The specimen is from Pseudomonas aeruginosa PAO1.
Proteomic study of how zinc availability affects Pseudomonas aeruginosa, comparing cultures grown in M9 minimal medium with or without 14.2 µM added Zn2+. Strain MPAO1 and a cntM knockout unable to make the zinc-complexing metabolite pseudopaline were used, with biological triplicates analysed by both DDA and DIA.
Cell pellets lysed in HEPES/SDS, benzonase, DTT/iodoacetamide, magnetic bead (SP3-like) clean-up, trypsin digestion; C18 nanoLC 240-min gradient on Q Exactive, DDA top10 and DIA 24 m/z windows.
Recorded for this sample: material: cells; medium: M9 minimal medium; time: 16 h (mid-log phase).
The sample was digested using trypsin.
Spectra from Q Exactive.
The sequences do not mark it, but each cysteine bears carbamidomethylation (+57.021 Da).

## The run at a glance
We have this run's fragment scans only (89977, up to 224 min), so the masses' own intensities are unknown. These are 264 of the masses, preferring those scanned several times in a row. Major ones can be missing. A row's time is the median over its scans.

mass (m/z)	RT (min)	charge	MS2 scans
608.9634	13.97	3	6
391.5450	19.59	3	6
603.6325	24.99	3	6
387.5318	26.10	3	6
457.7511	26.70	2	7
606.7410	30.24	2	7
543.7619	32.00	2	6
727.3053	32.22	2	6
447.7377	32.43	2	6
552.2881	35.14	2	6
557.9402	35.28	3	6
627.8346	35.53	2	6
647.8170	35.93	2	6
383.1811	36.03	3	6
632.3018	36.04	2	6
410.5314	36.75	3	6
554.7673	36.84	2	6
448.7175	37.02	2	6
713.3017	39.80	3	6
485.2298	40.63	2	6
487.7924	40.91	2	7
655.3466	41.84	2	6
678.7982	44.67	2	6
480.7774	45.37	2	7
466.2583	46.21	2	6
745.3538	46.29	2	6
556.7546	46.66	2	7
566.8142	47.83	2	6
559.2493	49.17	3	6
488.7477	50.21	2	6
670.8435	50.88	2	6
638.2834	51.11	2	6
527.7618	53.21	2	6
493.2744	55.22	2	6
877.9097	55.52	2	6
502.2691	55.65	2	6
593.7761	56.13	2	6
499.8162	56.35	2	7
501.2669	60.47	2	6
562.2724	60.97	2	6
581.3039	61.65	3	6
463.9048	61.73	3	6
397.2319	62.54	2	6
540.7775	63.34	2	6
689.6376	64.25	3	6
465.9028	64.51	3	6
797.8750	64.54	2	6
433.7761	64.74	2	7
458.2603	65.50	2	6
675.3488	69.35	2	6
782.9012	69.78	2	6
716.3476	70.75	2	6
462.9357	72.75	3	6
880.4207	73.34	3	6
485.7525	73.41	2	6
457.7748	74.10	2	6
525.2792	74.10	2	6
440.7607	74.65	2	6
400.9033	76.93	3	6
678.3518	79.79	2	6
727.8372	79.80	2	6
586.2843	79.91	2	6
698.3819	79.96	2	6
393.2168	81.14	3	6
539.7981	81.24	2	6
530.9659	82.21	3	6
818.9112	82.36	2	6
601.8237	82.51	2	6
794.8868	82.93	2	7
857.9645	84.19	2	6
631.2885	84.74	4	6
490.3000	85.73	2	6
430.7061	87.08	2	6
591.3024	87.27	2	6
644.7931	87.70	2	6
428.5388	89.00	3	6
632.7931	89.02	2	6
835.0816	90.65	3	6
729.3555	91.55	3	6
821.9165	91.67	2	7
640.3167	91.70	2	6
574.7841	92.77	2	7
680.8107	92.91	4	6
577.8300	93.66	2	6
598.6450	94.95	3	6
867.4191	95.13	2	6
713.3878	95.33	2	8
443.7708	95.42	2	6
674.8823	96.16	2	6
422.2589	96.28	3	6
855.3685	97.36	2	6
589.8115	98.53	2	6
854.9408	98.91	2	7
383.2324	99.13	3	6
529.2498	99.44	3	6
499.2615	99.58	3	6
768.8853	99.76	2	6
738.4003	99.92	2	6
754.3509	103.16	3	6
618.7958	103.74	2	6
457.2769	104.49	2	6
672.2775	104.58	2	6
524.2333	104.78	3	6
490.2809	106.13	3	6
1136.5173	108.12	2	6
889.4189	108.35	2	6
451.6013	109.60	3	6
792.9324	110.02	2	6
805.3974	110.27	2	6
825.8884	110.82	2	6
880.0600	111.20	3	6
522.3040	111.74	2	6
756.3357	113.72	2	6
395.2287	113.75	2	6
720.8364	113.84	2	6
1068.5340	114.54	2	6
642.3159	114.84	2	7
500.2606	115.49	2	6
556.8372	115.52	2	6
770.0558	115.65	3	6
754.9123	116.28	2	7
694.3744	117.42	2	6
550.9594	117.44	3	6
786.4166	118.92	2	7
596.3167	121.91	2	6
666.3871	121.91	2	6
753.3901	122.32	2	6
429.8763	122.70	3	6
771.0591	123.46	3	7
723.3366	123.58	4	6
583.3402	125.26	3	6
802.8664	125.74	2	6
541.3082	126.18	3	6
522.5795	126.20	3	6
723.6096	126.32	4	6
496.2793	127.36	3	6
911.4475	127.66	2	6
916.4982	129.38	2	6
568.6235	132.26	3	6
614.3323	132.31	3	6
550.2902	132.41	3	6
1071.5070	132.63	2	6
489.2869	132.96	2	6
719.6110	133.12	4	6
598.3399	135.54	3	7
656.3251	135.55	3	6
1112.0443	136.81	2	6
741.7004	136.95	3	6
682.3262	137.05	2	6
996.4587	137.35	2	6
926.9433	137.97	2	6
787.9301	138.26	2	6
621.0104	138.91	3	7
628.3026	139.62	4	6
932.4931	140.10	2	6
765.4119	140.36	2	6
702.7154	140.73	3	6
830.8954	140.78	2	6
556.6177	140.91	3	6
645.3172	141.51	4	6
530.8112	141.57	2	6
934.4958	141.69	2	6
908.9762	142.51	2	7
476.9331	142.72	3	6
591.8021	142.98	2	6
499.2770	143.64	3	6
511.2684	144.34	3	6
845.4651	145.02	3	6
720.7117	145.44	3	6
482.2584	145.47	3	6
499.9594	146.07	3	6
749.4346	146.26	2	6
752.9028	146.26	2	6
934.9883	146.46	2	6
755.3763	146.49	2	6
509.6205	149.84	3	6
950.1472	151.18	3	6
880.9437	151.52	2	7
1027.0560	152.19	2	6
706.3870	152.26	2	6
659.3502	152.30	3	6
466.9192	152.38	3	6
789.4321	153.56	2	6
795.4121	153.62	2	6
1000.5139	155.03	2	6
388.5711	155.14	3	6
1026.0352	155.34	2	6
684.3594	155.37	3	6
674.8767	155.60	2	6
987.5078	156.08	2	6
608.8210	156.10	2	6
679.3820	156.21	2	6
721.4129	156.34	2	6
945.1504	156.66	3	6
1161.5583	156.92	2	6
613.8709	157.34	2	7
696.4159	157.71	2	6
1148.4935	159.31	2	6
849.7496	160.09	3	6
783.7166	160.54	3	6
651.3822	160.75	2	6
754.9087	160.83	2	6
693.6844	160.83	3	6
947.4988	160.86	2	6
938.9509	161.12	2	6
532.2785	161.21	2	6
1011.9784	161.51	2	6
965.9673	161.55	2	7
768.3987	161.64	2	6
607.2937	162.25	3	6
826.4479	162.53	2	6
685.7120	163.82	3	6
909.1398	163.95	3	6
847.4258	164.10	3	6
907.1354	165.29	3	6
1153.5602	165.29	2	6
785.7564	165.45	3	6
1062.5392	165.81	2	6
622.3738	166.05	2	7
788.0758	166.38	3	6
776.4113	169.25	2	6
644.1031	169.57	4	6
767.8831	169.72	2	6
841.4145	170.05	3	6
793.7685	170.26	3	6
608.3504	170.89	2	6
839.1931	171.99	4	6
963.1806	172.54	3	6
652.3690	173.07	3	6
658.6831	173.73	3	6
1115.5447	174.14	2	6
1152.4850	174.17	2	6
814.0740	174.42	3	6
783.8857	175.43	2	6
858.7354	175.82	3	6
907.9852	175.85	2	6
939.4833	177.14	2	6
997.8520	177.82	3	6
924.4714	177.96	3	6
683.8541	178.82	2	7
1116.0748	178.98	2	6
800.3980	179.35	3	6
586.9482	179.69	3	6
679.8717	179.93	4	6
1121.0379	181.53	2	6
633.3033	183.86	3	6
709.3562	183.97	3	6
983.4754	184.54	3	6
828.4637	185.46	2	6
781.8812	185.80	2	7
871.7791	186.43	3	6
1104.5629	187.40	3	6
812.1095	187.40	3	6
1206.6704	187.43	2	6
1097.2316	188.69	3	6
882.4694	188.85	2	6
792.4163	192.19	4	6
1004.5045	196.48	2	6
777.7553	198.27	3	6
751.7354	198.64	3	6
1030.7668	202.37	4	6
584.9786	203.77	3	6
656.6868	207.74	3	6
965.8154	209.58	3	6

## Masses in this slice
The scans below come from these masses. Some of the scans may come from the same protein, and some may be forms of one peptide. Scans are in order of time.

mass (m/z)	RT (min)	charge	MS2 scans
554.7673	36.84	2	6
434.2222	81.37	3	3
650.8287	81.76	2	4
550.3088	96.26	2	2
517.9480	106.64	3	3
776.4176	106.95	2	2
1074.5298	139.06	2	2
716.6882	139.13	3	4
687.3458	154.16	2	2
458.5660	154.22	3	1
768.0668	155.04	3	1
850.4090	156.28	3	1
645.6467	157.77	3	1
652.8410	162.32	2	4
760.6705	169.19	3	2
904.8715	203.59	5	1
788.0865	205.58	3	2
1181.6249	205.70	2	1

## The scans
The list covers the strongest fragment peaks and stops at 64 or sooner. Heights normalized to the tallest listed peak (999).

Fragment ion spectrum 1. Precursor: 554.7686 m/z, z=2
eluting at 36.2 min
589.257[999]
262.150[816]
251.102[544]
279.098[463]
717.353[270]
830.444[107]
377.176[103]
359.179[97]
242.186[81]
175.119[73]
Assignment: DYLKPDDSR [confident]
Source protein: Azurin (azu, P00282) (or a close relative)
Fragment annotation: 589.26 = y5, 262.15 = y2, 251.10 = a2, 279.10 = b2, 717.35 = y6, 830.44 = y7, 377.18 = y3, 359.18 = y6++, 242.19 = internal LK, 175.12 = y1

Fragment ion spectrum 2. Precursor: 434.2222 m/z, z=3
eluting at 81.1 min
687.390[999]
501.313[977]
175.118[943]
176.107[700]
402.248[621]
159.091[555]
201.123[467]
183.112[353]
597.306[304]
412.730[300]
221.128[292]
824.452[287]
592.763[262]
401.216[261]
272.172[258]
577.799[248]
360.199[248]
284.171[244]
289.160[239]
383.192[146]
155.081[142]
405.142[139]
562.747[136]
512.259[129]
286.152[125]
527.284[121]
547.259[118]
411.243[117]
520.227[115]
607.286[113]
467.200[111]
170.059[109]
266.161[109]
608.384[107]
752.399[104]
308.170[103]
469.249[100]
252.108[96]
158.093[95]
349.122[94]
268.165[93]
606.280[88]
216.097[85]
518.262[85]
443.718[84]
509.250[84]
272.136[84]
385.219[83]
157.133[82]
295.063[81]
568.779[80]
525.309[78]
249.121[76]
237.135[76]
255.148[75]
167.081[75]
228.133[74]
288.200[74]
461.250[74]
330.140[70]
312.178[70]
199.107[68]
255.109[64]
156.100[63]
Assignment: FTNNHWVINR [confident]
Source protein: Glucokinase (glk, Q9HZ46)
Fragment annotation: 687.39 = y5, 501.31 = y4, 175.12 = y1, 402.25 = y3, 159.09 = immonium W, 412.73 = y6++, 221.13 = a2, 824.45 = y6, 289.16 = y2, 286.15 = internal WV, 467.20 = internal TNNH, 252.11 = internal NH, 158.09 = y1-NH3, 216.10 = internal TN, 518.26 = y8-NH3++, 272.14 = y2-NH3, 385.22 = y3-NH3, 568.78 = y9-NH3++, 249.12 = b2, 228.13 = internal IN, 330.14 = internal TNN

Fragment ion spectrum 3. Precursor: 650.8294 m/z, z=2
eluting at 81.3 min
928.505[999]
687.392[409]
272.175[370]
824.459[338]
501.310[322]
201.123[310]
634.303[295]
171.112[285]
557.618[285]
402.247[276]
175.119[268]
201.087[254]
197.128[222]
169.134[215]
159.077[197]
The same neutral mass as scan 2, in a different charge state and at about the same time. Shared peaks include scan 2's y1, y3, y4, y5 and y6.
Assignment: FTNNHWVINR [confident]
Source protein: Glucokinase (glk, Q9HZ46)
Fragment annotation: 687.39 = y5, 824.46 = y6, 501.31 = y4, 402.25 = y3, 175.12 = y1

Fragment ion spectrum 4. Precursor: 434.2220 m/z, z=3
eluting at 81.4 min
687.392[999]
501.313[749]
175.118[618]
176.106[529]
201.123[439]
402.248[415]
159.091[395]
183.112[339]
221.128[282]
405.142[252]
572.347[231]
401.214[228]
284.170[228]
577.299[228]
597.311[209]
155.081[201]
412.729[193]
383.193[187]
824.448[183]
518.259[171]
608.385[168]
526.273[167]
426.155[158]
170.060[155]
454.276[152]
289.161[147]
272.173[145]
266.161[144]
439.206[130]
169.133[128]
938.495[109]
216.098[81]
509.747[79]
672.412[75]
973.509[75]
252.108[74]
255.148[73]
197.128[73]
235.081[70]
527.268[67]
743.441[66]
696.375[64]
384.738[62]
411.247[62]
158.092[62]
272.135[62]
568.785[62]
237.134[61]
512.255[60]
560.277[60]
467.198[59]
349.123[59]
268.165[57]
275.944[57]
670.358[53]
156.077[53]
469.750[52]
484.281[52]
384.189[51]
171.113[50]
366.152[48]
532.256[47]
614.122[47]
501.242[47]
Same neutral mass as scan 3, at another charge and at about the same time. Shared peaks include scan 3's y1, y3, y4, y5 and y6.
Assignment: FTNNHWVINR [confident]
Source protein: Glucokinase (glk, Q9HZ46)
Fragment annotation: 687.39 = y5, 501.31 = y4, 175.12 = y1, 402.25 = y3, 159.09 = immonium W, 221.13 = a2, 577.30 = y9++, 412.73 = y6++, 824.45 = y6, 518.26 = y8-NH3++, 289.16 = y2, 938.50 = y7, 216.10 = internal TN, 252.11 = internal NH, 158.09 = y1-NH3, 272.14 = y2-NH3, 568.79 = y9-NH3++, 467.20 = internal TNNH, 469.75 = y7++, 484.28 = y4-NH3, 366.15 = internal NNH

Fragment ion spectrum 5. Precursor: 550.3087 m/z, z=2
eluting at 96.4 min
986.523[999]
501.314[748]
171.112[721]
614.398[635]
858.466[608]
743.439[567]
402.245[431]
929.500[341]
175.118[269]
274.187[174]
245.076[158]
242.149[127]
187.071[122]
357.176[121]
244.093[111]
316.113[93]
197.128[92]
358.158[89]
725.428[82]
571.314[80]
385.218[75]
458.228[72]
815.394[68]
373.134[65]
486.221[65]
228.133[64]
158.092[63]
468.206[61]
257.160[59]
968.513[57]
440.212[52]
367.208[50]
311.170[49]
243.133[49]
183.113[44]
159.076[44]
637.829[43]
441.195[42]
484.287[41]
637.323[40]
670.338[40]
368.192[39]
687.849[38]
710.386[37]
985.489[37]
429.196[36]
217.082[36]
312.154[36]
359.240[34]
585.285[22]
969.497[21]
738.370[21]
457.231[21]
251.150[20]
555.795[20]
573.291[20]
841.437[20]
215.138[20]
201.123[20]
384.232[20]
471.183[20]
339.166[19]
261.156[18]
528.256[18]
Assignment: LGADELVQVR [confident]
Source protein: Glucokinase (glk, Q9HZ46)
Fragment annotation: 986.52 = y9, 501.31 = y4, 171.11 = b2, 614.40 = y5, 858.47 = y7, 743.44 = y6, 402.25 = y3, 929.50 = y8, 175.12 = y1, 274.19 = y2, 245.08 = internal DE, 242.15 = b3, 187.07 = internal AD, 357.18 = b4, 244.09 = internal GAD, 316.11 = internal ADE, 358.16 = internal DEL, 725.43 = y6-H2O, 385.22 = y3-NH3, 373.13 = internal GADE, 486.22 = b5, 228.13 = internal VQ, 158.09 = y1-NH3, 468.21 = b5-H2O, 257.16 = y2-NH3, 968.51 = y9-H2O, 243.13 = internal EL, 159.08 = internal AD-CO, 484.29 = y4-NH3, 429.20 = internal ADEL, 217.08 = internal DE-CO, 969.50 = y9-NH3, 457.23 = internal DELV, 841.44 = y7-NH3, 215.14 = internal EL-CO, 384.23 = y3-H2O, 339.17 = b4-H2O

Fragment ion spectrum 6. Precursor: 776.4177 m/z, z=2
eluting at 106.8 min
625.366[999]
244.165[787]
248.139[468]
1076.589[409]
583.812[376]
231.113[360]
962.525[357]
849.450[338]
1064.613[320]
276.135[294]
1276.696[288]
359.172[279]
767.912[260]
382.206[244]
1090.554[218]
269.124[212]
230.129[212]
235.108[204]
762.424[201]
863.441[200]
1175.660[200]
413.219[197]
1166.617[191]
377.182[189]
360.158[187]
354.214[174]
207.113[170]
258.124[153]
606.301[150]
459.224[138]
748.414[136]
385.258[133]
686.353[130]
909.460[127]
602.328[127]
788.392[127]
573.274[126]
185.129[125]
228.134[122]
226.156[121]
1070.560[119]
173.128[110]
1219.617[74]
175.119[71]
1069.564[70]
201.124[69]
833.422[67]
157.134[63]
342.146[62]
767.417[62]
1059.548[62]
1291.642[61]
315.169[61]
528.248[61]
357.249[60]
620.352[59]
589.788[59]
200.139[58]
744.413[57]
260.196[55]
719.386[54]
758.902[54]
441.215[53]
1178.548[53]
Assignment: QFTVNLSHPGNLPK [confident]
Source protein: Azurin (azu, P00282) (or a close relative)
Fragment annotation: 625.37 = y6, 244.17 = y2, 248.14 = a2, 1076.59 = y10, 962.53 = y9, 849.45 = y8, 276.14 = b2, 1276.70 = y12, 359.17 = b3-H2O, 767.91 = precursor-NH3++, 382.21 = internal PGNL, 269.12 = internal PGN, 762.42 = y7, 1175.66 = y11, 377.18 = b3, 360.16 = b3-NH3, 258.12 = b2-H2O, 459.22 = b4-NH3, 686.35 = b6-NH3, 909.46 = b8-H2O, 573.27 = b5-NH3, 228.13 = internal NL, 226.16 = y2-H2O, 173.13 = internal TV-CO, 201.12 = internal TV, 767.42 = precursor-H2O++, 1059.55 = y10-NH3, 1291.64 = b12-NH3, 357.25 = y3, 589.79 = b11-NH3++, 200.14 = internal NL-CO, 1178.55 = b11-NH3

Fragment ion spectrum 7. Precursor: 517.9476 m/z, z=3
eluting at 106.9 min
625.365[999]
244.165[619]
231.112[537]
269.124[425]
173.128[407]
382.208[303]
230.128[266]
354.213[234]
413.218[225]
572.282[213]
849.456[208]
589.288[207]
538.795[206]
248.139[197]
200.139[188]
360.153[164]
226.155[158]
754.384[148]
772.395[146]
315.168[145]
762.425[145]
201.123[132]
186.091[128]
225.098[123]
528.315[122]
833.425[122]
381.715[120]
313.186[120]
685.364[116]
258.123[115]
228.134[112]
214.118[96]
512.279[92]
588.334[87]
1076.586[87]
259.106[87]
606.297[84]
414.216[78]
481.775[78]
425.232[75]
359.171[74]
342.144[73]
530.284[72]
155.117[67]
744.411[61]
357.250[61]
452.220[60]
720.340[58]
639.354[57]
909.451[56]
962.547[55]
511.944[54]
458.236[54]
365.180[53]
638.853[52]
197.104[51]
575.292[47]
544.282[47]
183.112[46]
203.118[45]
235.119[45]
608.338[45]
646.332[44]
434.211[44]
The same neutral mass as scan 6, at another charge and at about the same time. Recurring here: scan 6's y2, y3, y6, y7, y8, y9 and y10.
Assignment: QFTVNLSHPGNLPK [confident]
Source protein: Azurin (azu, P00282) (or a close relative)
Fragment annotation: 625.37 = y6, 244.17 = y2, 269.12 = internal PGN, 173.13 = internal TV-CO, 382.21 = internal PGNL, 572.28 = b5-H2O, 849.46 = y8, 589.29 = b11-H2O++, 538.80 = y10++, 248.14 = a2, 200.14 = internal NL-CO, 360.15 = b3-NH3, 226.16 = y2-H2O, 772.40 = b7-H2O, 315.17 = internal TVN, 762.43 = y7, 201.12 = internal TV, 225.10 = internal SH, 528.32 = y5, 381.72 = y7++, 313.19 = y6++, 685.36 = b6-H2O, 258.12 = b2-H2O, 228.13 = internal NL, 214.12 = internal VN, 512.28 = precursor-H2O+++ M+1, 588.33 = y11++, 1076.59 = y10, 259.11 = b2-NH3, 481.78 = y9++, 425.23 = y8++, 359.17 = b3-H2O, 530.28 = y10-NH3++, 357.25 = y3, 639.35 = y12++ M+1, 909.45 = b8-H2O, 962.55 = y9, 511.94 = precursor-H2O+++, 458.24 = b4-H2O, 638.85 = y12++, 197.10 = internal SH-CO, 183.11 = internal TV-H2O, 235.12 = internal HP, 608.34 = y6-NH3, 646.33 = b12-NH3++

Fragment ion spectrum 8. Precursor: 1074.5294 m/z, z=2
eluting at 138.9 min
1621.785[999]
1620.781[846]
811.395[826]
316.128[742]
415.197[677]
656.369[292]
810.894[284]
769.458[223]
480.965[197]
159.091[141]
Assignment: WEVLPCEGGHVDLPVTSPR [probable]
Source protein: Glucokinase (glk, Q9HZ46)
Fragment annotation: 1621.79 = y15 M+1, 1620.78 = y15, 316.13 = b2, 415.20 = b3, 656.37 = y6, 810.89 = y15++, 769.46 = y7, 159.09 = immonium W

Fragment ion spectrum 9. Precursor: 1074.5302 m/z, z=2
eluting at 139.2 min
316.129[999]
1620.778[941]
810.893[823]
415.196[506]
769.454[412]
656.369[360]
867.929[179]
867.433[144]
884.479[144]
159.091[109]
The same precursor as scan 8 and at about the same time. The peaks in common include scan 8's b2, b3, y6, y7, y15 and y15++.
Assignment: WEVLPCEGGHVDLPVTSPR [probable]
Source protein: Glucokinase (glk, Q9HZ46)
Fragment annotation: 316.13 = b2, 1620.78 = y15, 810.89 = y15++, 415.20 = b3, 769.45 = y7, 656.37 = y6, 867.93 = y16++ M+1, 867.43 = y16++, 884.48 = y8, 159.09 = immonium W

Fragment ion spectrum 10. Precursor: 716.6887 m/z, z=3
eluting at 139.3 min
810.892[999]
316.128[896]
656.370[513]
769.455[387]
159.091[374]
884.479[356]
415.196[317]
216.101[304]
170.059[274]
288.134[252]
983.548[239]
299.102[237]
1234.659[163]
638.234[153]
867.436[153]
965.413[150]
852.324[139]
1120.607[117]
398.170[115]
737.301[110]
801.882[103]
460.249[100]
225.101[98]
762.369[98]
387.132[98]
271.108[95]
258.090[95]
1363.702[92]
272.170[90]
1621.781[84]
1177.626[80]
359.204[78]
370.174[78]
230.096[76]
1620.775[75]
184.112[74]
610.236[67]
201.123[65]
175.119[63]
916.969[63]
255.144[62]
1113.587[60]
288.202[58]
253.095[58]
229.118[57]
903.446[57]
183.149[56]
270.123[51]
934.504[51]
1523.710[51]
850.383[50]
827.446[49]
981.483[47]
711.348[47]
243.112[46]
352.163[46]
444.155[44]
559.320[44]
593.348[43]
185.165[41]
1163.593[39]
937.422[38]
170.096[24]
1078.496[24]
The same neutral mass as scan 8, in a different charge state and at about the same time. The peaks in common include that scan's b2, b3, y6, y7, y15 and y15++.
Assignment: WEVLPCEGGHVDLPVTSPR [confident]
Source protein: Glucokinase (glk, Q9HZ46)
Fragment annotation: 810.89 = y15++, 316.13 = b2, 656.37 = y6, 769.46 = y7, 159.09 = immonium W, 884.48 = y8, 415.20 = b3, 288.13 = a2, 983.55 = y9, 1234.66 = y12, 638.23 = internal PCEGGH, 867.44 = y16++, 1120.61 = y10, 801.88 = y15-H2O++, 460.25 = y4, 762.37 = y14++, 387.13 = internal PCE, 258.09 = internal PC, 1363.70 = y13, 272.17 = y2, 1621.78 = y15 M+1, 1177.63 = y11, 359.20 = y3, 230.10 = internal PC-CO, 1620.78 = y15, 201.12 = internal VT, 175.12 = y1, 916.97 = y17++, 255.14 = y2-NH3, 229.12 = internal EV, 1523.71 = y14, 981.48 = y18++, 352.16 = internal HVD, 444.16 = internal PCEG, 559.32 = y5

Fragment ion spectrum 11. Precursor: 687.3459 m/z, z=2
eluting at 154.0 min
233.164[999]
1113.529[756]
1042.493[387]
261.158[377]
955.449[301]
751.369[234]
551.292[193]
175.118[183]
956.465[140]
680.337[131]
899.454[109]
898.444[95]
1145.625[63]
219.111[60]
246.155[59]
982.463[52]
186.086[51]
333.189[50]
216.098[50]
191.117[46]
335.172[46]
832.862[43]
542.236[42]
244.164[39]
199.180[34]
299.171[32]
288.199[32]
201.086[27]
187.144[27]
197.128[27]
Assignment: FIASGFAEAFASR [confident]
Source protein: Glucokinase (glk, Q9HZ46)
Fragment annotation: 233.16 = a2, 1113.53 = y11, 1042.49 = y10, 261.16 = b2, 955.45 = y9, 751.37 = y7, 551.29 = y5, 175.12 = y1, 680.34 = y6, 898.44 = y8, 219.11 = internal FA, 333.19 = y3, 216.10 = internal ASG, 191.12 = internal FA-CO, 201.09 = internal AE

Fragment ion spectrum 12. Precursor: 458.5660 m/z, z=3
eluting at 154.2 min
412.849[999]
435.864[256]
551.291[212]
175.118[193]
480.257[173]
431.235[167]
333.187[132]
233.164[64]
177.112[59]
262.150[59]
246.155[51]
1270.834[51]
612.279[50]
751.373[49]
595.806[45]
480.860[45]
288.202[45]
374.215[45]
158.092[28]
Same neutral mass as scan 11, at another charge and at about the same time. Shared peaks include scan 11's y1, y3, y5 and y7.
Assignment: FIASGFAEAFASR [confident]
Source protein: Glucokinase (glk, Q9HZ46)
Fragment annotation: 551.29 = y5, 175.12 = y1, 480.26 = y4, 333.19 = y3, 233.16 = a2, 262.15 = y2, 751.37 = y7, 158.09 = y1-NH3

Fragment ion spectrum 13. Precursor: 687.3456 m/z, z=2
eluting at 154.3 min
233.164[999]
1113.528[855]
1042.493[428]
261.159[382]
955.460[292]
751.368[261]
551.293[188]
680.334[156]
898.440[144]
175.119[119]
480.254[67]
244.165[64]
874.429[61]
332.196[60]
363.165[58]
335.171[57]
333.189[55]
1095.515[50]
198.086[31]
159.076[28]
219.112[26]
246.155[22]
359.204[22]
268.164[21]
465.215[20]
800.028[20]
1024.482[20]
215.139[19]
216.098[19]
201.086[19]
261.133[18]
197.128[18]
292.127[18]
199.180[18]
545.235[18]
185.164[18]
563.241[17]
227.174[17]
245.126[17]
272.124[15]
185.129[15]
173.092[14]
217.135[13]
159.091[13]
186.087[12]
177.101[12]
Same neutral mass as scan 12, in a different charge state and at about the same time. The peaks in common include scan 12's y1, y3, y4, y5 and y7.
Assignment: FIASGFAEAFASR [confident]
Source protein: Glucokinase (glk, Q9HZ46)
Fragment annotation: 233.16 = a2, 1113.53 = y11, 1042.49 = y10, 261.16 = b2, 955.46 = y9, 751.37 = y7, 551.29 = y5, 680.33 = y6, 898.44 = y8, 175.12 = y1, 480.25 = y4, 332.20 = b3, 363.17 = internal ASGF, 333.19 = y3, 1095.52 = y11-H2O, 198.09 = internal ASG-H2O, 159.08 = internal AS, 219.11 = internal FA, 1024.48 = y10-H2O, 216.10 = internal ASG, 201.09 = internal AE, 292.13 = internal SGF, 245.13 = y2-NH3, 272.12 = internal AEA, 185.13 = internal IA, 173.09 = internal AE-CO

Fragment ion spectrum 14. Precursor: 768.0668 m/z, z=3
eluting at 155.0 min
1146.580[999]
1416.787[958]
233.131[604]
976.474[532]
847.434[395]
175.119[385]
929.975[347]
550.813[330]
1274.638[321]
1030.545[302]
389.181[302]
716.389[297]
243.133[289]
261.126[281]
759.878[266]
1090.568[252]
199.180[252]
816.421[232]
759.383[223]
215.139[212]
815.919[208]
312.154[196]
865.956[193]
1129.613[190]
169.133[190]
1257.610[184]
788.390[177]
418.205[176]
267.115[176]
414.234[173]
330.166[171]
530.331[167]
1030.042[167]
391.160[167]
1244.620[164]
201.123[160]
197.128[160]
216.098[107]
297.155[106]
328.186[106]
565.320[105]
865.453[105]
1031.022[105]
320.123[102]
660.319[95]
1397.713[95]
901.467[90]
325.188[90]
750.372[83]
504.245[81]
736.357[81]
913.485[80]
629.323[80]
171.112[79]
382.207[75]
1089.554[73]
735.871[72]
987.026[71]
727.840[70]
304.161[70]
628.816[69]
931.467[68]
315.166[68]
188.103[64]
Assignment: LESIEVLACADYPRPELAVR isolated at M+1 [probable]
Source protein: Glucokinase (glk, Q9HZ46)
Fragment annotation: 175.12 = y1, 929.98 = y16++, 550.81 = y9++, 1030.55 = y18++ M+1, 243.13 = b2, 759.88 = y13++ M+1, 816.42 = y14++ M+1, 759.38 = y13++, 215.14 = a2, 815.92 = y14++, 312.15 = b3-H2O, 865.96 = y15++ M+1, 330.17 = b3, 1030.04 = y18++, 865.45 = y15++, 750.37 = y13-H2O++

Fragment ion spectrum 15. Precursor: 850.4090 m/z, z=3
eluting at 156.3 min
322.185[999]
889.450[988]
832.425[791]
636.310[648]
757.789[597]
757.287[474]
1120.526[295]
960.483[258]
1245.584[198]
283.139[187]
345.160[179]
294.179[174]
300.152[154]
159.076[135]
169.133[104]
Assignment: IGESVANIDSVCLACAGPVGAADFR [probable]
Source protein: Glucokinase (glk, Q9HZ46)
Fragment annotation: 322.19 = y2, 889.45 = y9, 832.43 = y8, 636.31 = y6, 1120.53 = y11, 960.48 = y10, 1245.58 = b12, 345.16 = internal CLA, 300.15 = b3

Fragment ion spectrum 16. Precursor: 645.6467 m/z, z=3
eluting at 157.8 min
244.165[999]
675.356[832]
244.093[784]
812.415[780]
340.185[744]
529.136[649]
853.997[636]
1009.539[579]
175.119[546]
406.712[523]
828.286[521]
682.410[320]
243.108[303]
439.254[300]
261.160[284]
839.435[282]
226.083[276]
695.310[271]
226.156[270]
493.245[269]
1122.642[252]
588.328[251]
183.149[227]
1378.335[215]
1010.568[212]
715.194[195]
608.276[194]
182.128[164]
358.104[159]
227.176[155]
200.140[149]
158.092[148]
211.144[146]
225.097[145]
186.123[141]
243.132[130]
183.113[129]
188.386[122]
Assignment: unassigned

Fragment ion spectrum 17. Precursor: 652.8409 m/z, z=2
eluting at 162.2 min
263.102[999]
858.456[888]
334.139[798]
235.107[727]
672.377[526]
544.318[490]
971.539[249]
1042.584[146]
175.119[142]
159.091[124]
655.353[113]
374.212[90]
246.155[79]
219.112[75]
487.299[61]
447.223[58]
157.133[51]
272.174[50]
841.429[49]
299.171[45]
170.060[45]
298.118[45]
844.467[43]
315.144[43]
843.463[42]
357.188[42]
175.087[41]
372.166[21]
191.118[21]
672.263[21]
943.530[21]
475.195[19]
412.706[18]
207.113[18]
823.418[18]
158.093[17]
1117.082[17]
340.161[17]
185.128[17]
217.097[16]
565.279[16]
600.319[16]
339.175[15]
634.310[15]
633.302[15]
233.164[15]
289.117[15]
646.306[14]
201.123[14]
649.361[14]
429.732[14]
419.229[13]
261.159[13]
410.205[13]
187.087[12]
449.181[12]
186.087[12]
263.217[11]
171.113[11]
Assignment: DFALWQGLQAR [confident]
Source protein: Glucokinase (glk, Q9HZ46)
Fragment annotation: 263.10 = b2, 858.46 = y7, 334.14 = b3, 235.11 = a2, 672.38 = y6, 544.32 = y5, 971.54 = y8, 1042.58 = y9, 175.12 = y1, 159.09 = immonium W, 655.35 = y6-NH3, 374.21 = y3, 246.16 = y2, 219.11 = internal FA, 487.30 = y4, 447.22 = b4, 157.13 = internal AL-CO, 841.43 = y7-NH3, 299.17 = internal QGL, 315.14 = internal WQ, 357.19 = y3-NH3, 372.17 = internal WQG, 191.12 = internal FA-CO, 158.09 = y1-NH3, 185.13 = internal AL, 633.30 = b5, 429.73 = y7++, 419.23 = a4, 186.09 = internal QG, 171.11 = internal GL

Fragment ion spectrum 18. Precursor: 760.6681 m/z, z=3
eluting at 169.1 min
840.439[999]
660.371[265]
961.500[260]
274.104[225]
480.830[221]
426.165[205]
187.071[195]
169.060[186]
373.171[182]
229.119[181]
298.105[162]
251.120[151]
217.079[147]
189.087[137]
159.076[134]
Assignment: EGEQYMFFCTFPGHSALMK [possible]
Source protein: Azurin (azu, P00282), if the peptide is right
Fragment annotation: 840.44 = y8, 426.17 = b4-H2O, 187.07 = b2, 169.06 = b2-H2O, 298.11 = b3-H2O, 159.08 = a2

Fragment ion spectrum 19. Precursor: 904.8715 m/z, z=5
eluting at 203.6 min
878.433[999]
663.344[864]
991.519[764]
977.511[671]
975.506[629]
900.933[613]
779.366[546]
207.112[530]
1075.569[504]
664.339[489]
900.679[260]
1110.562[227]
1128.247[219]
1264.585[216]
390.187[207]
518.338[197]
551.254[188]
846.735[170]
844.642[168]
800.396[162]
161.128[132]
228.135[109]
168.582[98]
Assignment: no confident match

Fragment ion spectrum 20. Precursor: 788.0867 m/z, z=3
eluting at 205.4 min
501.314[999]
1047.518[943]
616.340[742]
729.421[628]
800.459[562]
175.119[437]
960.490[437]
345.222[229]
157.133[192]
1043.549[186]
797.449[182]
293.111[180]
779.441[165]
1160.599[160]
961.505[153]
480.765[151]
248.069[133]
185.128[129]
Assignment: ALSGNGLLALYEISCALDGVAVR [confident]
Source protein: Glucokinase (glk, Q9HZ46)
Fragment annotation: 501.31 = y5, 1047.52 = y10, 616.34 = y6, 729.42 = y7, 800.46 = y8, 175.12 = y1, 960.49 = y9, 345.22 = y3, 157.13 = a2, 797.45 = b9, 293.11 = internal YE, 779.44 = b9-H2O, 1160.60 = y11, 248.07 = internal SC, 185.13 = b2

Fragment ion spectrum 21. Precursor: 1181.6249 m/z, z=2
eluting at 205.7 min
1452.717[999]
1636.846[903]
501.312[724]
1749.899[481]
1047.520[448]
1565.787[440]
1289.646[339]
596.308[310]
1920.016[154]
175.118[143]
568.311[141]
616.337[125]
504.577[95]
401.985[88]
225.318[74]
The same neutral mass as scan 20, in a different charge state and at about the same time. The peaks in common include scan 20's y1, y5, y6 and y10.
Assignment: ALSGNGLLALYEISCALDGVAVR [probable]
Source protein: Glucokinase (glk, Q9HZ46)
Fragment annotation: 1452.72 = y13, 501.31 = y5, 1749.90 = y16, 1047.52 = y10, 1565.79 = y14, 1289.65 = y12, 1920.02 = y18, 175.12 = y1, 616.34 = y6

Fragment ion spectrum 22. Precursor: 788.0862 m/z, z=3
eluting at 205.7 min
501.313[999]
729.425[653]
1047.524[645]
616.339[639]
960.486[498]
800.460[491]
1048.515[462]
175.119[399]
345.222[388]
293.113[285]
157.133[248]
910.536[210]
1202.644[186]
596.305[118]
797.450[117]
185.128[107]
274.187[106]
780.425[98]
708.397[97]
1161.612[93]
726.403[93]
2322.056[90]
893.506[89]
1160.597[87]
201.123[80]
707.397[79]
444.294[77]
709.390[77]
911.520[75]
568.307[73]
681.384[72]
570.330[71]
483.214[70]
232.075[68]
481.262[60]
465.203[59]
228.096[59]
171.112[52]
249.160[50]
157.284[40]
Same precursor as scan 20 and at about the same time. The peaks in common include that scan's y3, y5, y6, y7, y8, y9, y10 and y11.
Assignment: ALSGNGLLALYEISCALDGVAVR [confident]
Source protein: Glucokinase (glk, Q9HZ46)
Fragment annotation: 501.31 = y5, 729.43 = y7, 1047.52 = y10, 616.34 = y6, 960.49 = y9, 800.46 = y8, 175.12 = y1, 345.22 = y3, 293.11 = internal YE, 157.13 = a2, 910.54 = b10, 1202.64 = b12, 596.31 = b7-NH3, 797.45 = b9, 185.13 = b2, 274.19 = y2, 780.43 = b9-NH3, 708.40 = b8-H2O, 726.40 = b8, 893.51 = b10-NH3, 1160.60 = y11, 201.12 = internal LS, 444.29 = y4, 709.39 = b8-NH3, 483.21 = b6-NH3, 232.08 = internal CA, 171.11 = internal GL

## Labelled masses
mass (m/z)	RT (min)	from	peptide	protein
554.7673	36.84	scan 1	DYLKPDDSR	azu (or a close relative)
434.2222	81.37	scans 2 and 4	FTNNHWVINR	glk
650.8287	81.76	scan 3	FTNNHWVINR	glk
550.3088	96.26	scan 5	LGADELVQVR	glk
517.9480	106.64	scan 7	QFTVNLSHPGNLPK	azu (or a close relative)
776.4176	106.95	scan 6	QFTVNLSHPGNLPK	azu (or a close relative)
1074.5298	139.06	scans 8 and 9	WEVLPCEGGHVDLPVTSPR	glk
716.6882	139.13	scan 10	WEVLPCEGGHVDLPVTSPR	glk
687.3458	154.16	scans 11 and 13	FIASGFAEAFASR	glk
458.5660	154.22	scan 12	FIASGFAEAFASR	glk
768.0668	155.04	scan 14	LESIEVLACADYPRPELAVR isolated at M+1	glk
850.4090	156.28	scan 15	IGESVANIDSVCLACAGPVGAADFR	glk
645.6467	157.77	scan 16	no label	-
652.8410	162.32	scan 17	DFALWQGLQAR	glk
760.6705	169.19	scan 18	EGEQYMFFCTFPGHSALMK (uncertain)	azu, if the peptide is right
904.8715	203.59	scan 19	no label	-
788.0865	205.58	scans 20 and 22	ALSGNGLLALYEISCALDGVAVR	glk
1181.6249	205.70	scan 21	ALSGNGLLALYEISCALDGVAVR	glk

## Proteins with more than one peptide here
- Scans 1, 6 and 7: 2 peptides of Azurin (azu, P00282). These scans cover residues 48-61 and 91-99 of its 148 residues. Each could also come from a close relative. Scan 18 may belong here too.
- Scans 2, 3, 4, 5, 8, 9, 10, 11, 12, 13, 14, 15, 17, 20, 21 and 22: 8 peptides of Glucokinase (glk, Q9HZ46). These scans cover residues 33-52, 58-92, 120-129, 161-190, 199-221 and 281-293 of its 331 residues.